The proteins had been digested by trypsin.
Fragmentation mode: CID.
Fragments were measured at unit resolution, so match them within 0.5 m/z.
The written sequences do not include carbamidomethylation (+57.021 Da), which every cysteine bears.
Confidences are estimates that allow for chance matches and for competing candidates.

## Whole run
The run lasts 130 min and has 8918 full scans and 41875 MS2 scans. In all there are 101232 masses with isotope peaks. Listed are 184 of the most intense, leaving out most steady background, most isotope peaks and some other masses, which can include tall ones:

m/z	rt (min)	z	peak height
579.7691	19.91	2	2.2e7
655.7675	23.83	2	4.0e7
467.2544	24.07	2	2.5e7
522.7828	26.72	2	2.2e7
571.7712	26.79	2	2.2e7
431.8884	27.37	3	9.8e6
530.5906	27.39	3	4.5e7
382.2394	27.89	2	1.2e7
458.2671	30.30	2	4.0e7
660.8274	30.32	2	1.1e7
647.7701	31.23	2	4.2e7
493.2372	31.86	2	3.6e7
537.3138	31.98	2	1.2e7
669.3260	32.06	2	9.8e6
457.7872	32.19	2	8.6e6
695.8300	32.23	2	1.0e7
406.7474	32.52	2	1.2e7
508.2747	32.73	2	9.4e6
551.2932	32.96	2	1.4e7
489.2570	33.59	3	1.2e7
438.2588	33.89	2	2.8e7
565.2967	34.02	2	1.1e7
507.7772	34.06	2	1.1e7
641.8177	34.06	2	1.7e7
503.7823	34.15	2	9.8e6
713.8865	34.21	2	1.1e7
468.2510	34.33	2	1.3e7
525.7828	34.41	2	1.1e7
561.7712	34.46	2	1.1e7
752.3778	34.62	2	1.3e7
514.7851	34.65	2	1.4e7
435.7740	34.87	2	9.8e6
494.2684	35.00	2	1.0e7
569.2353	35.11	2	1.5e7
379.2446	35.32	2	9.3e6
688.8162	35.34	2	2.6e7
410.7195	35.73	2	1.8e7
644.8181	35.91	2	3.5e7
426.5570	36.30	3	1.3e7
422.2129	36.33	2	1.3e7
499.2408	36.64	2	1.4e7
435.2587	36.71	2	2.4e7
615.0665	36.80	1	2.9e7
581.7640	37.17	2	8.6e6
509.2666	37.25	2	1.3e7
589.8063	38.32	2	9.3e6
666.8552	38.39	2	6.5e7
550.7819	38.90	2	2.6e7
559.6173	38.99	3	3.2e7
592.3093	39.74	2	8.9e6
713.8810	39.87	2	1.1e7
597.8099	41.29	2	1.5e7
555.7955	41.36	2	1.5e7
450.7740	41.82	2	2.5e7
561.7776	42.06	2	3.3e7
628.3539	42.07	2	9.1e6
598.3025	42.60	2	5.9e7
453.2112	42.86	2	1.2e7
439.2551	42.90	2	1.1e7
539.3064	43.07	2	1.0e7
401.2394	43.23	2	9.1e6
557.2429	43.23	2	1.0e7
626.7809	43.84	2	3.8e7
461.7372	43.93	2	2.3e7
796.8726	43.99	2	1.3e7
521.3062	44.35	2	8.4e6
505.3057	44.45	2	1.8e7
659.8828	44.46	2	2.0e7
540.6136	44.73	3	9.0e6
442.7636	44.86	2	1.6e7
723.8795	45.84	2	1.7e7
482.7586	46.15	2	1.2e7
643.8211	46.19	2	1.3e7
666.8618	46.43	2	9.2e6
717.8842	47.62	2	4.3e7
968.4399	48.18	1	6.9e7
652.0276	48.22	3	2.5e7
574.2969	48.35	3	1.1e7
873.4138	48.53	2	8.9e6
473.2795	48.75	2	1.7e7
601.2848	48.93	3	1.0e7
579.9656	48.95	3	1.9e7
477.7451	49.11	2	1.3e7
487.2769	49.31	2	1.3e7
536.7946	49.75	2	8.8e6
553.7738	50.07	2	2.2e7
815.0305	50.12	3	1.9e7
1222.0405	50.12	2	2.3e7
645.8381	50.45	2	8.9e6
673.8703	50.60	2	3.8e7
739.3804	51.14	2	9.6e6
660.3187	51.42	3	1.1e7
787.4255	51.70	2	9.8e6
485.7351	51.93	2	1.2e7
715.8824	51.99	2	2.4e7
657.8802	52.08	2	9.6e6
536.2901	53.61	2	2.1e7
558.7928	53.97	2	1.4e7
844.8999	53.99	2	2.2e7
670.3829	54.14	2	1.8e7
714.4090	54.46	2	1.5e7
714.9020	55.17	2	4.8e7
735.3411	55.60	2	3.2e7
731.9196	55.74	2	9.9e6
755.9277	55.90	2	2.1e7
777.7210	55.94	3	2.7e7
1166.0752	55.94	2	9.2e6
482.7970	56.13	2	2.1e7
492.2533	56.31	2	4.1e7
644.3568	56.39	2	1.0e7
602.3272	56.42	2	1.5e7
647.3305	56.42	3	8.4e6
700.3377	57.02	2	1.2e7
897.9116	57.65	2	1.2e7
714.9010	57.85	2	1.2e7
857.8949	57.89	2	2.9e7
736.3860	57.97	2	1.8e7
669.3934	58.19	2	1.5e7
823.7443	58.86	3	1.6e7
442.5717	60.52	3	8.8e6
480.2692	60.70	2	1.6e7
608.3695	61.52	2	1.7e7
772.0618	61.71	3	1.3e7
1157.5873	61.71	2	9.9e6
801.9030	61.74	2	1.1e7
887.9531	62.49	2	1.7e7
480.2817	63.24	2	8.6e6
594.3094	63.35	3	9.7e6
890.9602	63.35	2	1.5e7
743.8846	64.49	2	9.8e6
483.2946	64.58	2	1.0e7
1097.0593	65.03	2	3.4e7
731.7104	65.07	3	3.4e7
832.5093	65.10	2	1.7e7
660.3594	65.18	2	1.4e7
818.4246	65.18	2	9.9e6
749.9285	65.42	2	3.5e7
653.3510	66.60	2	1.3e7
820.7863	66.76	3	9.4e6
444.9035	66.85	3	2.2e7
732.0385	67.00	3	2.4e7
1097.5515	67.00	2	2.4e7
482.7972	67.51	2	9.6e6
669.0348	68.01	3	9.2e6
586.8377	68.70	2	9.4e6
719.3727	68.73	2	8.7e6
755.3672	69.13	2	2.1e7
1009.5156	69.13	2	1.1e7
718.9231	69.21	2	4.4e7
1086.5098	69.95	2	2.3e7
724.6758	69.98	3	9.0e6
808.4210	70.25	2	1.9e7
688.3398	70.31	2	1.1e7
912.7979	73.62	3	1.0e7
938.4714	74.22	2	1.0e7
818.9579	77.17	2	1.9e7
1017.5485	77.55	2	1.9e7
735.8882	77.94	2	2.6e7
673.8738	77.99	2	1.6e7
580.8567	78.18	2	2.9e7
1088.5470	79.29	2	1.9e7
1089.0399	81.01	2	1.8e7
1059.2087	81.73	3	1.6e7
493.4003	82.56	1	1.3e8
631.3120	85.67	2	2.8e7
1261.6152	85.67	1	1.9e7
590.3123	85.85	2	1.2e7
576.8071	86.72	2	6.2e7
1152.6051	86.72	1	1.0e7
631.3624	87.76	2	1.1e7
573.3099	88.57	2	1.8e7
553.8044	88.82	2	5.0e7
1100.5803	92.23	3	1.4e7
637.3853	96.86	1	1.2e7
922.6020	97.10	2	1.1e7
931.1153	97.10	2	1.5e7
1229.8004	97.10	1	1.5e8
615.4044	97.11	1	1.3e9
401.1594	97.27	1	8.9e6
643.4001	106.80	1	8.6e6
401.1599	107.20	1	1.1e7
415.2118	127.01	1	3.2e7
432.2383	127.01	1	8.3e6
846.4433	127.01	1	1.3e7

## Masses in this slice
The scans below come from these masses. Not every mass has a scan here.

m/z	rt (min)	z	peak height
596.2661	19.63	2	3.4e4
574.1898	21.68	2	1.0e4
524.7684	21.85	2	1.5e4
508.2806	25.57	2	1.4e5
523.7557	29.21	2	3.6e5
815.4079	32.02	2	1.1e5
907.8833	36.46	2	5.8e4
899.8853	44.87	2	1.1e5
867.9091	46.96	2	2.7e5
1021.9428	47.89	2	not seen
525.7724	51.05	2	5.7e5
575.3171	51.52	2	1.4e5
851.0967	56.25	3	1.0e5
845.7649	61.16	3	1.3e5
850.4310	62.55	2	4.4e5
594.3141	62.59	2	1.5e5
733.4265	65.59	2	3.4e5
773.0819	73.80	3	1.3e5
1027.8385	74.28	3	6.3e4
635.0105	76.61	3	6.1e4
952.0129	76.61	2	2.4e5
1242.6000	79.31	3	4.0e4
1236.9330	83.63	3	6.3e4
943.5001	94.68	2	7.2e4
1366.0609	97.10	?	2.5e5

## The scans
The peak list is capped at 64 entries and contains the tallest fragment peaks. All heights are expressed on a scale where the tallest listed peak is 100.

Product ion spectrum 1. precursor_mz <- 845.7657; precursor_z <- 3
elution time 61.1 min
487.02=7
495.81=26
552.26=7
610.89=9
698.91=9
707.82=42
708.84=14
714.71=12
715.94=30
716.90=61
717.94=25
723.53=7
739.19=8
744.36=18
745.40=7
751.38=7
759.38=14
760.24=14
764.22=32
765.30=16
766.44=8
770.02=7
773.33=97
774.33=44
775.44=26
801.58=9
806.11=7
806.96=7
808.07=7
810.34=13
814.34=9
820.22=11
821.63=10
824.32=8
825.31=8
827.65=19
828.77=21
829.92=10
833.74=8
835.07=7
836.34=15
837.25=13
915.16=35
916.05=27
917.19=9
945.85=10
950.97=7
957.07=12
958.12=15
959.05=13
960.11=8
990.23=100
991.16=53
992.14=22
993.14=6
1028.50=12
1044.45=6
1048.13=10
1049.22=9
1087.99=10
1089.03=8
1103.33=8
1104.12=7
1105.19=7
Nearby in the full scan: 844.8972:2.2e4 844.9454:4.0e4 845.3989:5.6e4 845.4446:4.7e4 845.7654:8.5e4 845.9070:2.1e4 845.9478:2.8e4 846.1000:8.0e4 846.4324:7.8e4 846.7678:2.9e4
Peptide: FFLSHSVVMGPTEIPSQSTETIK, probable, 90%
Assignments: 495.81 y9^2, 552.26 y10^2, 707.82 b13-18^2, 715.94 y13^2, 716.90 b13^2, 744.36 y14^2, 773.33 b14^2, 810.34 y15^2, 990.23 y9, 991.16 y9 isotope, 1087.99 b20^2

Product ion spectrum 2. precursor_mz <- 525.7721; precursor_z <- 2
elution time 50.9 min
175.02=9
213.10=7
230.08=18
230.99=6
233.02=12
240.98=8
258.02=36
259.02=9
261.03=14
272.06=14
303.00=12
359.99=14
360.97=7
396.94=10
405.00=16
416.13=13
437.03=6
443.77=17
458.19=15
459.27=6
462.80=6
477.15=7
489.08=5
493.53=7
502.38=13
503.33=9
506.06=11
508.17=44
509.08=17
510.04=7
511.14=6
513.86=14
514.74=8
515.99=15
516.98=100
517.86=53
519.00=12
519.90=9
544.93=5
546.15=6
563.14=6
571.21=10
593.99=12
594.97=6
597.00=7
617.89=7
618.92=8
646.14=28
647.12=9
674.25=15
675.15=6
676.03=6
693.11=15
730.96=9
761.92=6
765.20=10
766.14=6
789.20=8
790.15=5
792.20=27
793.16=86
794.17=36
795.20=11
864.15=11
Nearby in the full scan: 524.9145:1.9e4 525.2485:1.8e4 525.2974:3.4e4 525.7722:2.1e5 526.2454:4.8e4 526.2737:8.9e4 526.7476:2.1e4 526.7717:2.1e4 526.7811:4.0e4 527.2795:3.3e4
Peptide: WAFETLQR, confident, 99%
Assignments: 175.02 y1, 258.02 b2, 303.00 y2, 405.00 b3, 416.13 y3, 506.06 a4, 646.14 y5, 647.12 y5 isotope, 793.16 y6, 794.17 y6 isotope, 864.15 y7

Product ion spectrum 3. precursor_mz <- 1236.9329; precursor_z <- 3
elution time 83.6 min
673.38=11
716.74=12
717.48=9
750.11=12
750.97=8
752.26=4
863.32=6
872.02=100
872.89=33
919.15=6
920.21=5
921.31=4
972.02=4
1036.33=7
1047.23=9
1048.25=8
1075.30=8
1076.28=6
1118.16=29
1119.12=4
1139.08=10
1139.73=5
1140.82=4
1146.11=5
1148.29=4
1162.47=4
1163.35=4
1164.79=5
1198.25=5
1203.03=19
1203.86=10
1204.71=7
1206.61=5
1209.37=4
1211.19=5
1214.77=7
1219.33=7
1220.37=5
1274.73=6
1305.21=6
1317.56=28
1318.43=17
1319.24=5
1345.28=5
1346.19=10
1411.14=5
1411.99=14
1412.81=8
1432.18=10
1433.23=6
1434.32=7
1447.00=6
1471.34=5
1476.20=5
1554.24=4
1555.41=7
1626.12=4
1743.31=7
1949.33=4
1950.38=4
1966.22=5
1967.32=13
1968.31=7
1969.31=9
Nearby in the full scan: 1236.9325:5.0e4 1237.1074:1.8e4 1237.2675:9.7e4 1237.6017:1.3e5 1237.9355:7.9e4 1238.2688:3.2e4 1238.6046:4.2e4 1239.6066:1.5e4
Peptide: SSANVEDLAGMSAAGLYESIPNVSPSNPTVFGNAVSR, probable, 90%
Assignments: 673.38 y13^2, 716.74 y14^2, 750.11 y7, 872.02 y17^2, 972.02 y19^2, 1036.33 y20^2, 1047.23 y10, 1075.30 b11, 1076.28 b11 isotope, 1118.16 y21^2, 1139.08 b23^2, 1162.47 b12, 1203.03 y23^2, 1317.56 y26^2, 1411.99 y28^2, 1447.00 y29^2

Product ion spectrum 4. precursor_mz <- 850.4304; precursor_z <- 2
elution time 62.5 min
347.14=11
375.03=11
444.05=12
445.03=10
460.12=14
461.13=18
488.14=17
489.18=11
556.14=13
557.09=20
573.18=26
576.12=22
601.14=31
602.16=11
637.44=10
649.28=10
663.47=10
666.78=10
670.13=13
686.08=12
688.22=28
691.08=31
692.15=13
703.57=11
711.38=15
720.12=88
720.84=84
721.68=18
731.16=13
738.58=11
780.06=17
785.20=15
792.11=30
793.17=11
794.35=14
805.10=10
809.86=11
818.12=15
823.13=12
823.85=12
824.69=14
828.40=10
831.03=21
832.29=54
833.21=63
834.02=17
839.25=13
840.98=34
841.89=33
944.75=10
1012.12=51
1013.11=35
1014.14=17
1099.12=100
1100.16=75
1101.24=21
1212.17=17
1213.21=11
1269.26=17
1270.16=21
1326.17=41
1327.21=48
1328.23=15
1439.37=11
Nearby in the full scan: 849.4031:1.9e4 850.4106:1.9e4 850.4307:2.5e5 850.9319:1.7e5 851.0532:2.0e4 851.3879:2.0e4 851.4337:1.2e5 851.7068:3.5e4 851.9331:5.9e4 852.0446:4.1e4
Peptide: LFIGGLSYGTDDNSLK, confident, 99%
Assignments: 347.14 y3, 444.05 y4-17, 460.12 a5, 461.13 y4, 488.14 b5, 573.18 a6, 576.12 y5, 601.14 b6, 602.16 b6 isotope, 670.13 b7-18, 688.22 b7, 691.08 y6, 692.15 y6 isotope, 720.12 y14^2, 792.11 y7, 793.17 y7 isotope, 833.21 b8-18, 834.02 b8-18 isotope, 840.98 p-18^2, 1012.12 y9, 1013.11 y9 isotope, 1099.12 y10, 1100.16 y10 isotope, 1269.26 y12, 1439.37 y14

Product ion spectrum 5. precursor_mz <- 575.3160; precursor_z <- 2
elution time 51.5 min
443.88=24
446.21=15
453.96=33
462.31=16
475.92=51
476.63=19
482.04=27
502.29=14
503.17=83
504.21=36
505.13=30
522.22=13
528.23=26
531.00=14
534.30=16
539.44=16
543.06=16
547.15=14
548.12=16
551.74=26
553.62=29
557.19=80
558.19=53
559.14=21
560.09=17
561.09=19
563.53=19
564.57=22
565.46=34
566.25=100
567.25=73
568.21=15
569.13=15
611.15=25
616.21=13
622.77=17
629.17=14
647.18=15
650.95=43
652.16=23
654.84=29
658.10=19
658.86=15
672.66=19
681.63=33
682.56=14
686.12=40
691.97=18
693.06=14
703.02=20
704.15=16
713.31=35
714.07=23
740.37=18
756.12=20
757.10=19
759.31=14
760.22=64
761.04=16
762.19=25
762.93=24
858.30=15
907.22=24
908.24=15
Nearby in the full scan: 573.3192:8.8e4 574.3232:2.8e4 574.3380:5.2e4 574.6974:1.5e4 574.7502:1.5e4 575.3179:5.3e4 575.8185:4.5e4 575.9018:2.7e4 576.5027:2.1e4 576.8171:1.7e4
Peptide: ELFGSIGTVAR, probable, 95%
Assignments: 446.21 y4, 503.17 y5, 504.21 y5 isotope, 566.25 p-18^2, 616.21 y6, 629.17 b6-18, 647.18 b6, 760.22 y8, 761.04 y8 isotope, 907.22 y9, 908.24 y9 isotope

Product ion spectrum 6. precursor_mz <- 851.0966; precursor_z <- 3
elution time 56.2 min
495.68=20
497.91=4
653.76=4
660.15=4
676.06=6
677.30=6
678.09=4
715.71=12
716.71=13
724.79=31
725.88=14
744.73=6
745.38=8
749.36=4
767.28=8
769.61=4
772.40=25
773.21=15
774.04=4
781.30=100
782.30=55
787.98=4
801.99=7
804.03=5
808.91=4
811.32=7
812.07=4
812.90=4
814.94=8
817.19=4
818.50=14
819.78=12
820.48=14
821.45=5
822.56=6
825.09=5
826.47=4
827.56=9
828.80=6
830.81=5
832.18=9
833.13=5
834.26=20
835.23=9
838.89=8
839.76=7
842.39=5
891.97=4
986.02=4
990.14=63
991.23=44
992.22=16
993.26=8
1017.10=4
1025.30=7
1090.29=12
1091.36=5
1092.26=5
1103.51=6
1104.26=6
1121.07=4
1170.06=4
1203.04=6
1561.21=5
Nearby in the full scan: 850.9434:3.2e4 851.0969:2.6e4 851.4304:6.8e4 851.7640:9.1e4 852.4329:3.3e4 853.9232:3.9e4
Against scan 1, the neutral mass is about 15.99 Da heavier. Shared peaks include scan 1's y14^2. Moved by the same mass, divided by the ion's charge: that scan's b13^2 to 724.79, b14^2 to 781.30.
Peptide: FFLSHSVVM(+15.99)GPTEIPSQSTETIK, probable, 90%
Assignments: 724.79 b13^2, 744.73 y14^2, 772.40 b14-18^2, 781.30 b14^2, 818.50 b7

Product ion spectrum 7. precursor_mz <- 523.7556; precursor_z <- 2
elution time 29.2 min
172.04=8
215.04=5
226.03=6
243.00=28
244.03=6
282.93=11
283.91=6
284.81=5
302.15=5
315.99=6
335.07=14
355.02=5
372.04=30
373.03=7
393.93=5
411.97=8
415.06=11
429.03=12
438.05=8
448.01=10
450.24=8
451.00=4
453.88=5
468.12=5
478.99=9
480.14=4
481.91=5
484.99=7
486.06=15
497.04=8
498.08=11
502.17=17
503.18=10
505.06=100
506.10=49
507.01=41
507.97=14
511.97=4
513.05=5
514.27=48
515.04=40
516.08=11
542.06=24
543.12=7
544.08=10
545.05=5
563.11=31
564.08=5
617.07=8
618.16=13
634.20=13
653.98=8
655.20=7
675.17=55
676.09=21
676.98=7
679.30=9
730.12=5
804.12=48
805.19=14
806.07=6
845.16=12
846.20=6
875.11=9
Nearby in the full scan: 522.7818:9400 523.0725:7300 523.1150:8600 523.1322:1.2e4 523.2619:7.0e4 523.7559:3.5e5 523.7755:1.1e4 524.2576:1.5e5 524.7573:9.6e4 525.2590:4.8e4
Peptide: NGAEGIGLCR, confident, 99%
Assignments: 172.04 b2, 215.04 a3, 226.03 b3-17, 243.00 b3, 335.07 y2, 355.02 b4-17, 372.04 b4, 373.03 b4 isotope, 411.97 b5-17, 429.03 b5, 438.05 y8^2, 448.01 y3, 505.06 y4, 514.27 p-18^2, 542.06 b6, 543.12 b6 isotope, 618.16 y5, 675.17 y6, 676.09 y6 isotope, 804.12 y7, 805.19 y7 isotope

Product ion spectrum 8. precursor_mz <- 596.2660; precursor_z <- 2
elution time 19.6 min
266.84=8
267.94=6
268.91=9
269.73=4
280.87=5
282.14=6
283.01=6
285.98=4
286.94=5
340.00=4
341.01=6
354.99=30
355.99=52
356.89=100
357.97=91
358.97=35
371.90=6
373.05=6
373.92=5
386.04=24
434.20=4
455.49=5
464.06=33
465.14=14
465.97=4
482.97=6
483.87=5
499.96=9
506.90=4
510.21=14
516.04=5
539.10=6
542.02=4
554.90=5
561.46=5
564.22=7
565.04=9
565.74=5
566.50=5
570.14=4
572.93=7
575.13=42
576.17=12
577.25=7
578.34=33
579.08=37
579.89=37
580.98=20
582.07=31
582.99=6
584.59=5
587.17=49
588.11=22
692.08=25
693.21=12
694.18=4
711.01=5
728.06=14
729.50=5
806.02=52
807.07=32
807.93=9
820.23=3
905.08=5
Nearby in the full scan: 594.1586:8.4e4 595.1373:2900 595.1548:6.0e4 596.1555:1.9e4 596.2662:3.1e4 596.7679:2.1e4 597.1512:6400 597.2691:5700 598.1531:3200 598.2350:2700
Peptide: GDNVNVESSDR, confident, 99%
Assignments: 268.91 b3-18, 286.94 b3, 386.04 b4, 464.06 y4, 465.14 y4 isotope, 482.97 b5-17, 499.96 b5, 510.21 y9^2, 587.17 p-18^2, 692.08 y6, 693.21 y6 isotope, 711.01 b7-17, 728.06 b7, 806.02 y7, 807.07 y7 isotope, 905.08 y8

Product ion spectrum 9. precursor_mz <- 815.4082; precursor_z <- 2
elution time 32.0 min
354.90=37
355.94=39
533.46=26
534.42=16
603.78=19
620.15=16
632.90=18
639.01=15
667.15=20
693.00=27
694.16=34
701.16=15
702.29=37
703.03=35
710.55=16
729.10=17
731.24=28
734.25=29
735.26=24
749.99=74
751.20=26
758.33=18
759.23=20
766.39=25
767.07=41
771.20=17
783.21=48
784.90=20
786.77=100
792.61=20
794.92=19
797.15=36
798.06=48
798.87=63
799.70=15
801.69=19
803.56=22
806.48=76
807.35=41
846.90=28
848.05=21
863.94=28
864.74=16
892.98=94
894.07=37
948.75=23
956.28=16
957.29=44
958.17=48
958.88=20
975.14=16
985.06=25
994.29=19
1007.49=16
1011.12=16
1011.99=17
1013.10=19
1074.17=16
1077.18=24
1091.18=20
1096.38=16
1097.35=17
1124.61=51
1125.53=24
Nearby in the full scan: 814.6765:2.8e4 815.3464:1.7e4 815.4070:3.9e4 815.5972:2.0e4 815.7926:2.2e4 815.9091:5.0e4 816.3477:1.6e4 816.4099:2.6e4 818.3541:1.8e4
Peptide: LLANENQLNNETEK, confident, 99%
Assignments: 620.15 y5, 702.29 y12^2, 734.25 y6, 766.39 b7-17, 783.21 b7, 806.48 p-18^2, 1124.61 b10, 1125.53 b10 isotope

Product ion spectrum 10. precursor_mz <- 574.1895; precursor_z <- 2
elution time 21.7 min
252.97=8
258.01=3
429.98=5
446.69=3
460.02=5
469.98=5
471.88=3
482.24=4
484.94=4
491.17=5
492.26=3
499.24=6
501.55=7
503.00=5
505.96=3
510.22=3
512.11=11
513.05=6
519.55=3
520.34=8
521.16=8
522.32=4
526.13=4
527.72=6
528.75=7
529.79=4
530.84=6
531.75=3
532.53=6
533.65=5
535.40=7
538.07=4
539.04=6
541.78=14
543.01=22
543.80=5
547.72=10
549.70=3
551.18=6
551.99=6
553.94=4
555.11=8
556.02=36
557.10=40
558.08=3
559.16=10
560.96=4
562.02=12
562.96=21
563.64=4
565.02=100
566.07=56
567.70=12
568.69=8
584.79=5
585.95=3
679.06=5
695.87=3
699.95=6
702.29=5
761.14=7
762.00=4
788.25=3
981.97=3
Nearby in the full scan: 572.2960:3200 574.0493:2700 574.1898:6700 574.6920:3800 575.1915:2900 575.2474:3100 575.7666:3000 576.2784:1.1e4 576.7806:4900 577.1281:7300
Peptide: no reliable match

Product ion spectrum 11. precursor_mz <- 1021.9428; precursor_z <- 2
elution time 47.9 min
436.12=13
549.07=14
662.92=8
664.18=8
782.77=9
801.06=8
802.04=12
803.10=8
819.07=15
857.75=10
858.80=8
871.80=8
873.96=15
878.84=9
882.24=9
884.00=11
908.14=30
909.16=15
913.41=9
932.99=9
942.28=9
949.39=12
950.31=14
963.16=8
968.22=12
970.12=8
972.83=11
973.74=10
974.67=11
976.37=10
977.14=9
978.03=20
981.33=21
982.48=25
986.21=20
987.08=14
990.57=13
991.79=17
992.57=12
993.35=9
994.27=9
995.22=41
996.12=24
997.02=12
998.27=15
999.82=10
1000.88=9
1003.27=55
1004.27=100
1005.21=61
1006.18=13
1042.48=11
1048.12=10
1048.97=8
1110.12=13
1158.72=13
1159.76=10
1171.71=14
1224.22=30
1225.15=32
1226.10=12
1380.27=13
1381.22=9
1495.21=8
Peptide: SGNSSDDGVNDSPFDITSTK, confident, 99%
Assignments: 436.12 y4, 549.07 y5, 662.92 b7, 664.18 y6, 801.06 b9-18, 802.04 b9-17, 819.07 b9, 908.14 y8, 909.16 y8 isotope, 932.99 b10, 995.22 y9, 996.12 y9 isotope, 1048.12 b11, 1048.97 b11 isotope, 1110.12 y10, 1224.22 y11, 1380.27 y13, 1381.22 y13 isotope

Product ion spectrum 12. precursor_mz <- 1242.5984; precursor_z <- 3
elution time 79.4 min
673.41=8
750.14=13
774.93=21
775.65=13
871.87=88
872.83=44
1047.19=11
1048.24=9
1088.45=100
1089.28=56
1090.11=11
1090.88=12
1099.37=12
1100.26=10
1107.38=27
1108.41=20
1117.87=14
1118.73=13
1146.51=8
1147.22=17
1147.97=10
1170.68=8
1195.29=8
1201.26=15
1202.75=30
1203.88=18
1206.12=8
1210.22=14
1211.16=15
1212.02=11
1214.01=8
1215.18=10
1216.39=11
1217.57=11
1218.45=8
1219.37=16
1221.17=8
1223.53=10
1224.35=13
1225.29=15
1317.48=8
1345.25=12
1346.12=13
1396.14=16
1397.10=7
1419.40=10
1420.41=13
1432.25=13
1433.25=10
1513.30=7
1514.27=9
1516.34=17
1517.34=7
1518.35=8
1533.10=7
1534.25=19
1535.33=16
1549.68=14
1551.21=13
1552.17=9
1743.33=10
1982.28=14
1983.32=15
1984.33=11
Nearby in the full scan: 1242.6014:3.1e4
Peptide: SSANVEDLAGM(+15.99)SAAGLYESIPNVSPSNPTVFGNAVSR isolated at M+1, likely, 75%; alternatively none of these, unlikely, 25%
Assignments: 673.41 y13^2, 750.14 y7, 871.87 y17^2, 1088.45 b22-18^2, 1117.87 y21^2, 1147.22 b23^2, 1202.75 y23^2, 1317.48 y26^2

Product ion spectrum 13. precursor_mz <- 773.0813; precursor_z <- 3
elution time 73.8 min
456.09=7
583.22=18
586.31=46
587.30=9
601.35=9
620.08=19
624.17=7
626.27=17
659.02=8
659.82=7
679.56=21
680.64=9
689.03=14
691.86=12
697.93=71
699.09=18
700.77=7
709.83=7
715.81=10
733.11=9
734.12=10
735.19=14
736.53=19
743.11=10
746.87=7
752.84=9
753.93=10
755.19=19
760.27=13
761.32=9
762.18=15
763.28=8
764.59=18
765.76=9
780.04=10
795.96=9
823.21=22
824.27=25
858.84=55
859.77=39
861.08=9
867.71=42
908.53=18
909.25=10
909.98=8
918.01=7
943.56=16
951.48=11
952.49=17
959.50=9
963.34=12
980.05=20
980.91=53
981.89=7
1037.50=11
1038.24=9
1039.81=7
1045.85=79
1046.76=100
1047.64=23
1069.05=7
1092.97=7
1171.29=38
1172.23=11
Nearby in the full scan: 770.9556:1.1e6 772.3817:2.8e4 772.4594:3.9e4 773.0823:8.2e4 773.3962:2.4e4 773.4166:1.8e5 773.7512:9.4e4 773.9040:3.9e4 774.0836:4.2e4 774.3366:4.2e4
Peptide: unknown

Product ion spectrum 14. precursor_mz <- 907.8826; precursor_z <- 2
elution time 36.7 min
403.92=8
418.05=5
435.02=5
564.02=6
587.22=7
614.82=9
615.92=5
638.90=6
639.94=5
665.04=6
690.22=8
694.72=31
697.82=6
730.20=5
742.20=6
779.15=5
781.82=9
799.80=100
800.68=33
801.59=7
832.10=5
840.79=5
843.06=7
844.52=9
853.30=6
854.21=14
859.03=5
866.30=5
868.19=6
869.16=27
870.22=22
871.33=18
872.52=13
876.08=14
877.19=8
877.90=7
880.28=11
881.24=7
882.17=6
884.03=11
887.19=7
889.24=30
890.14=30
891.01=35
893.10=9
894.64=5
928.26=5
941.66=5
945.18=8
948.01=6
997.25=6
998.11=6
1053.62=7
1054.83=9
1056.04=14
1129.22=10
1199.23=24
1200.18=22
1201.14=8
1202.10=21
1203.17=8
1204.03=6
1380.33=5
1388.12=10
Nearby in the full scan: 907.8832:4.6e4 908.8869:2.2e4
Peptide: ESPIWM(+15.99)DSSTTEQCK, confident, 99%
Assignments: 435.02 y3, 694.72 y11^2, 799.80 y13^2, 853.30 y7

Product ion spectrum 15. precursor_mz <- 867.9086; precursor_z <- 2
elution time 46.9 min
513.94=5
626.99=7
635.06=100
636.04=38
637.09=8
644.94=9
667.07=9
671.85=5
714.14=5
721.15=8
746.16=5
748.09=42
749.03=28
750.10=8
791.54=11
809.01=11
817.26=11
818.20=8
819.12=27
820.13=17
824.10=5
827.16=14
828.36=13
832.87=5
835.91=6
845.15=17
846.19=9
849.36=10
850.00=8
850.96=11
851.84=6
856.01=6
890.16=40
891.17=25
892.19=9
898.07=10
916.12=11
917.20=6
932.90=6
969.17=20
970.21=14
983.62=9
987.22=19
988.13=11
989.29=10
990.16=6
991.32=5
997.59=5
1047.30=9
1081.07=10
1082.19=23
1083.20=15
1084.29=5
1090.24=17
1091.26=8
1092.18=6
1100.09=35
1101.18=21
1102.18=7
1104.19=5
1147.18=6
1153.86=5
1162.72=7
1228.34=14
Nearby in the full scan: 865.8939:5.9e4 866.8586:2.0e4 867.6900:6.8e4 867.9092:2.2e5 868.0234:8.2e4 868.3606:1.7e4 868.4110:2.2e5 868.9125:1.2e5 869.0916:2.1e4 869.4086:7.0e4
Peptide: ETDADITVAALPM(+15.99)DEK, probable, 90%
Assignments: 513.94 b5-18, 626.99 b6-18, 635.06 y5, 636.04 y5 isotope, 644.94 b6, 746.16 b7, 748.09 y6, 819.12 y7, 820.13 y7 isotope, 827.16 b8-18, 845.15 b8, 846.19 b8 isotope, 890.16 y8, 891.17 y8 isotope, 916.12 b9, 917.20 b9 isotope, 969.17 b10-18, 970.21 b10-18 isotope, 987.22 b10, 988.13 b10 isotope, 989.29 y9, 990.16 y9 isotope, 1090.24 y10, 1091.26 y10 isotope

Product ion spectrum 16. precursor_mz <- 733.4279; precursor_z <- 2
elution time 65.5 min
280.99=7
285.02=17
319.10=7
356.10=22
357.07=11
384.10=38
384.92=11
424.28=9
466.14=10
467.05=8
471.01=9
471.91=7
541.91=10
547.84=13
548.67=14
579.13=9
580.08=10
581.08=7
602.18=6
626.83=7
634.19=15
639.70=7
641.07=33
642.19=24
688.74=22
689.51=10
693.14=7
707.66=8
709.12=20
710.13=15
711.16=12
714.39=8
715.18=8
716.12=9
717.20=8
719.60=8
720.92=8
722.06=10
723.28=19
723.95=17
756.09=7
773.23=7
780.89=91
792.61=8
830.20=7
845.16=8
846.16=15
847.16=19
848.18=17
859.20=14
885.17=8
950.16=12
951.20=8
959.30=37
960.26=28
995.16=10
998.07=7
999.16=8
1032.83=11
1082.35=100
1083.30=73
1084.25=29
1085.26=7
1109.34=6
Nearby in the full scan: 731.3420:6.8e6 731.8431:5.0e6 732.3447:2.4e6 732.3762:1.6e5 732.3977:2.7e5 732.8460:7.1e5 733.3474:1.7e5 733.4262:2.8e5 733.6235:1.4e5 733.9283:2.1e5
Peptide: VANVPIVMGVELPK, likely, 80%; alternatively none of these, unlikely, 20%
Assignments: 285.02 b3, 356.10 a4, 384.10 b4, 384.92 b4 isotope, 541.91 y10^2, 693.14 b7, 773.23 y7, 1082.35 y10, 1083.30 y10 isotope, 1109.34 b11

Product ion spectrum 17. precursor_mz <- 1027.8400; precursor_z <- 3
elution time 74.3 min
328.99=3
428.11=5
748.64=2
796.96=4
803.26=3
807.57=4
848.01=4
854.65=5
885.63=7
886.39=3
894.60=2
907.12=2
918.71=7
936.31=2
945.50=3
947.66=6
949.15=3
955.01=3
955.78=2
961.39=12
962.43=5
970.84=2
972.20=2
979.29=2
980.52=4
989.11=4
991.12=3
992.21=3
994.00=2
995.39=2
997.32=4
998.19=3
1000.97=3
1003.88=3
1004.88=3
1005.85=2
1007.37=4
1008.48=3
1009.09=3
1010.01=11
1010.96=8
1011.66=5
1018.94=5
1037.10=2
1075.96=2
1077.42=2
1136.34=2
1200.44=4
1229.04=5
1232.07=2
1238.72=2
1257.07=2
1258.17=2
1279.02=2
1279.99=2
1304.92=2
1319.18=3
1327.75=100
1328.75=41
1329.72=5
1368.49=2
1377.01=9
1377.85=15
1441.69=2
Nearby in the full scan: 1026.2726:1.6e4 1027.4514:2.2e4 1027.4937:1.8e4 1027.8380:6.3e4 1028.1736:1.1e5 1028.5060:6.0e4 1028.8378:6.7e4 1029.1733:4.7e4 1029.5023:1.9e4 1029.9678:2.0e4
Peptide: SLQVPTGTLYQWDPNSTYIHEPPYFK, probable, 90%
Assignments: 428.11 b4, 796.96 y13^2, 854.65 y14^2, 894.60 b16^2, 947.66 y15^2, 961.39 y24^3, 1011.66 y16^2, 1327.75 y22^2, 1377.01 y23^2

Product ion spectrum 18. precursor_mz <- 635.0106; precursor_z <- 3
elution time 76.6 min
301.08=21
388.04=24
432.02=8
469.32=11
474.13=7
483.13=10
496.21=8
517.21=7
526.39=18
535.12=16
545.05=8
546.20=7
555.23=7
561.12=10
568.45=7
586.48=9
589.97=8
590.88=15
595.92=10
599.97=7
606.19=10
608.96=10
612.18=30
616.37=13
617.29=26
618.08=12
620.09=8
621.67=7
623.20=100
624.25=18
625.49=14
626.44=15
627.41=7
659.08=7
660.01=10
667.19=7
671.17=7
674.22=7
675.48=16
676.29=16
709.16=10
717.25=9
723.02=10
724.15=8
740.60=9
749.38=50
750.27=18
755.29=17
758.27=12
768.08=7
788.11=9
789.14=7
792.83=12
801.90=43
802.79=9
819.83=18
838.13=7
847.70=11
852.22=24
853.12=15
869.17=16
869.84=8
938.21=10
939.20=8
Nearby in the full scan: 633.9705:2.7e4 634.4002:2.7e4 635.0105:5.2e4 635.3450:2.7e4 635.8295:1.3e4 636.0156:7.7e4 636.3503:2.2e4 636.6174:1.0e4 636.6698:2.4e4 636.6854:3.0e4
Peptide: QLLINADGIIESTFSPGK, probable, 90%
Assignments: 301.08 y3, 388.04 y4, 474.13 y9-18^2, 483.13 y9^2, 526.39 b10^2, 535.12 y5, 568.45 y11^2, 590.88 b11^2, 749.38 b14-18^2, 758.27 b14^2, 801.90 b15^2, 852.22 y8, 853.12 y8 isotope

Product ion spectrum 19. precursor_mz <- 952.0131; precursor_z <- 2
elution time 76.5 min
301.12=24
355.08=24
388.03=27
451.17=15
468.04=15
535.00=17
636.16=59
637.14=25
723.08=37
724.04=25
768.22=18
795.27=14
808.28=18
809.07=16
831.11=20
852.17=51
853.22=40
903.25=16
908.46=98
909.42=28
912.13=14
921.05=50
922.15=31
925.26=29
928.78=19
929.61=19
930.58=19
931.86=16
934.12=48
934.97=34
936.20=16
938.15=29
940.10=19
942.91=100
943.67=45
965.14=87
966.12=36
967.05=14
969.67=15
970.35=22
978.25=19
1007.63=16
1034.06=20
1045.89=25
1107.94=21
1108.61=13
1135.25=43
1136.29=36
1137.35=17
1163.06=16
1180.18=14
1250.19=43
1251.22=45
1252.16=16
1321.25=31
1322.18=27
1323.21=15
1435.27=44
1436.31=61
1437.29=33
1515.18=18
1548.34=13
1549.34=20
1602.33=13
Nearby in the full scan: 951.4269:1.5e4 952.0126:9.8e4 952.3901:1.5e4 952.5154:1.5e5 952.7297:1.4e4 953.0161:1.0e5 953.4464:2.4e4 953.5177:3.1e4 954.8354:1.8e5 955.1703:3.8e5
The same neutral mass as scan 18, in a different charge state and at about the same time. Shared peaks include that scan's y4, y5 and y8.
Peptide: QLLINADGIIESTFSPGK, confident, 99%
Assignments: 355.08 b3, 388.03 y4, 468.04 b4, 535.00 y5, 636.16 y6, 637.14 y6 isotope, 723.08 y7, 768.22 b7, 808.28 b8-17, 831.11 y16^2, 852.17 y8, 938.15 b9, 942.91 p-18^2, 965.14 y9, 966.12 y9 isotope, 1135.25 y11, 1136.29 y11 isotope, 1180.18 b11, 1250.19 y12, 1321.25 y13, 1322.18 y13 isotope, 1435.27 y14, 1548.34 y15

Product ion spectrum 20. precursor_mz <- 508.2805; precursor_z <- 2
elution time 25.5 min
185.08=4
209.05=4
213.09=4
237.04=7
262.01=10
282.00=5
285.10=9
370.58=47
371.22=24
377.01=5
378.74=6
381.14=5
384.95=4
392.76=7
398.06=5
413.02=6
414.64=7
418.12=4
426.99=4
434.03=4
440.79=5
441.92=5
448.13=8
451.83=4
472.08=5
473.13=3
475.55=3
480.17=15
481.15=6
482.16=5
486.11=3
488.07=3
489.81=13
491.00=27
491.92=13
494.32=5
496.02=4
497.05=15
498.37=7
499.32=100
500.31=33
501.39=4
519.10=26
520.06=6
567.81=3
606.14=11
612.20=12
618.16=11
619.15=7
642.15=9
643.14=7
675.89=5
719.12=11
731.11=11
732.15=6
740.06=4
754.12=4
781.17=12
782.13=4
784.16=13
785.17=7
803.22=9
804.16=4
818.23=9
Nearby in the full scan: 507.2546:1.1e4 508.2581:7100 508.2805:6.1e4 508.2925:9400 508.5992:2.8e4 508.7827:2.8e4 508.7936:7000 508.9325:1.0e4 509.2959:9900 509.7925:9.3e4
Peptide: QGVIVAADSR, confident, 99%
Assignments: 262.01 y2, 285.10 b3, 377.01 y3, 381.14 b4-17, 398.06 b4, 448.13 y4, 480.17 b5-17, 481.15 b5-17 isotope, 497.05 b5, 499.32 p-18^2, 519.10 y5, 520.06 y5 isotope, 618.16 y6

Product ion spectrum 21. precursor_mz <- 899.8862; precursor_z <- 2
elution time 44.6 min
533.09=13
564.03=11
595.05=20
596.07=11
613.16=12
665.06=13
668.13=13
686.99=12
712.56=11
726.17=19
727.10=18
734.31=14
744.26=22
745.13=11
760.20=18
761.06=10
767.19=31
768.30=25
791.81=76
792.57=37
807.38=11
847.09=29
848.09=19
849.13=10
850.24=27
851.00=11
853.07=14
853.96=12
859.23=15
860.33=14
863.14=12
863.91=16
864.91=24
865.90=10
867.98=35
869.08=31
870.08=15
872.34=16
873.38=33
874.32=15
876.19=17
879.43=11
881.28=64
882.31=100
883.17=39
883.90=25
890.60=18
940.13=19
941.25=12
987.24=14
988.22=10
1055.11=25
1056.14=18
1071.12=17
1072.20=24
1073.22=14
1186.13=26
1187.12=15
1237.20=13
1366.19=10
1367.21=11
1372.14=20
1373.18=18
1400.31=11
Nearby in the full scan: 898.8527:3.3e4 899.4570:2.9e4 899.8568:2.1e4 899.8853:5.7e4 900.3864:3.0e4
Peptide: ESPIWMDSSTTEQCK, confident, 99%
Assignments: 564.03 y4, 595.05 b5-18, 613.16 b5, 665.06 y5, 726.17 b6-18, 744.26 b6, 745.13 b6 isotope, 791.81 y13^2, 853.07 y7, 859.23 b7, 890.60 p-18^2, 940.13 y8, 941.25 y8 isotope, 1055.11 y9, 1056.14 y9 isotope, 1186.13 y10, 1187.12 y10 isotope, 1372.14 y11, 1373.18 y11 isotope

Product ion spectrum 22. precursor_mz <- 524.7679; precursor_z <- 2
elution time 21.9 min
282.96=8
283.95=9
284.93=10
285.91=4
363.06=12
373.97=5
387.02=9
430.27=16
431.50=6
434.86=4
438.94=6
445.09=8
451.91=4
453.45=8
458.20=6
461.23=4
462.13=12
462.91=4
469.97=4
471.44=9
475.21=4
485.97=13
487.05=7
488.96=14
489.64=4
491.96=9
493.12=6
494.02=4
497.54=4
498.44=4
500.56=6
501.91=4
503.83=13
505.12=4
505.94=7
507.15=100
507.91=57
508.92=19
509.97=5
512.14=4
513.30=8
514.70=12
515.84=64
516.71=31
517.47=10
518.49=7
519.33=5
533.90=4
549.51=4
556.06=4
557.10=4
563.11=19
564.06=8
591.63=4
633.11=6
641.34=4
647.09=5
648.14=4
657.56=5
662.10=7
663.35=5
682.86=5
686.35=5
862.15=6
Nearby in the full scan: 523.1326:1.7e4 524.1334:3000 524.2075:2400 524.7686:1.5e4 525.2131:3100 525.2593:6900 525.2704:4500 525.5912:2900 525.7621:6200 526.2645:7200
Peptide: VSAEVAESTR, confident, 98%
Assignments: 363.06 y3, 387.02 b4, 485.97 b5, 491.96 y4, 515.84 p-18^2, 557.10 b6, 563.11 y5, 564.06 y5 isotope, 662.10 y6

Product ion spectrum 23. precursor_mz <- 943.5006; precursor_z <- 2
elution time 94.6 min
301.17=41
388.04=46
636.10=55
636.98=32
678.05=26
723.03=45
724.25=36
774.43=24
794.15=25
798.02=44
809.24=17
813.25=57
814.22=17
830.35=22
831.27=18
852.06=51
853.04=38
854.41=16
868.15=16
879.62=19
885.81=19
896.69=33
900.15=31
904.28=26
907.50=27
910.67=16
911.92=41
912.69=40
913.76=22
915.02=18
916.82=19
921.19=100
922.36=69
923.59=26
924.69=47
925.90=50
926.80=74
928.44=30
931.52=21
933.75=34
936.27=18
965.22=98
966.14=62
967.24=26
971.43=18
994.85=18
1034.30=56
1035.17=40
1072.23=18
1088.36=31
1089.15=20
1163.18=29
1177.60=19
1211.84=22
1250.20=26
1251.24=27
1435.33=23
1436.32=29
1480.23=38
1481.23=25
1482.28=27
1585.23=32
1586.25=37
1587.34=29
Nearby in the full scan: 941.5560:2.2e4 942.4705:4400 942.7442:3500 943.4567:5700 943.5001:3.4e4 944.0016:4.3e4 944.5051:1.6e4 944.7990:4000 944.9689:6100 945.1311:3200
Relative to scan 18, the neutral mass is about 17.02 Da lighter. The peaks in common include that scan's y3, y4 and y8.
Peptide: (-17.03)-QLLINADGIIESTFSPGK, confident, 99%
Assignments: 301.17 y3, 388.04 y4, 636.10 y6 or b6, 723.03 y7, 852.06 y8, 904.28 b9-17, 921.19 b9, 922.36 b9 isotope, 965.22 y9, 966.14 y9 isotope, 1034.30 b10, 1035.17 b10 isotope, 1163.18 b11, 1250.20 y12 or b12, 1435.33 y14

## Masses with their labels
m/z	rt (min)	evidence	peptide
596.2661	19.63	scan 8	GDNVNVESSDR
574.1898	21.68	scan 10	no label
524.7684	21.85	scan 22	VSAEVAESTR
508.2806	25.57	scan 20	QGVIVAADSR
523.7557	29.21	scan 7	NGAEGIGLCR
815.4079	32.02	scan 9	LLANENQLNNETEK
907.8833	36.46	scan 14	ESPIWM(+15.99)DSSTTEQCK
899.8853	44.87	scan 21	ESPIWMDSSTTEQCK
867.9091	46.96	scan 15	ETDADITVAALPM(+15.99)DEK
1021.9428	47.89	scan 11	SGNSSDDGVNDSPFDITSTK
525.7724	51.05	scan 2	WAFETLQR
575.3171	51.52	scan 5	ELFGSIGTVAR
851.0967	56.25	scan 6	FFLSHSVVM(+15.99)GPTEIPSQSTETIK
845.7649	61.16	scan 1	FFLSHSVVMGPTEIPSQSTETIK
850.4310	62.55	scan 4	LFIGGLSYGTDDNSLK
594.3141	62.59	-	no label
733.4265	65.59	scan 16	VANVPIVMGVELPK (uncertain)
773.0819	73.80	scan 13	no label
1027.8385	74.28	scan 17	SLQVPTGTLYQWDPNSTYIHEPPYFK
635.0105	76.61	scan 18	QLLINADGIIESTFSPGK
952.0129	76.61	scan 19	QLLINADGIIESTFSPGK
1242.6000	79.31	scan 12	SSANVEDLAGM(+15.99)SAAGLYESIPNVSPSNPTVFGNAVSR isolated at M+1 (uncertain)
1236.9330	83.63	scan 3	SSANVEDLAGMSAAGLYESIPNVSPSNPTVFGNAVSR
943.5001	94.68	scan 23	(-17.03)-QLLINADGIIESTFSPGK
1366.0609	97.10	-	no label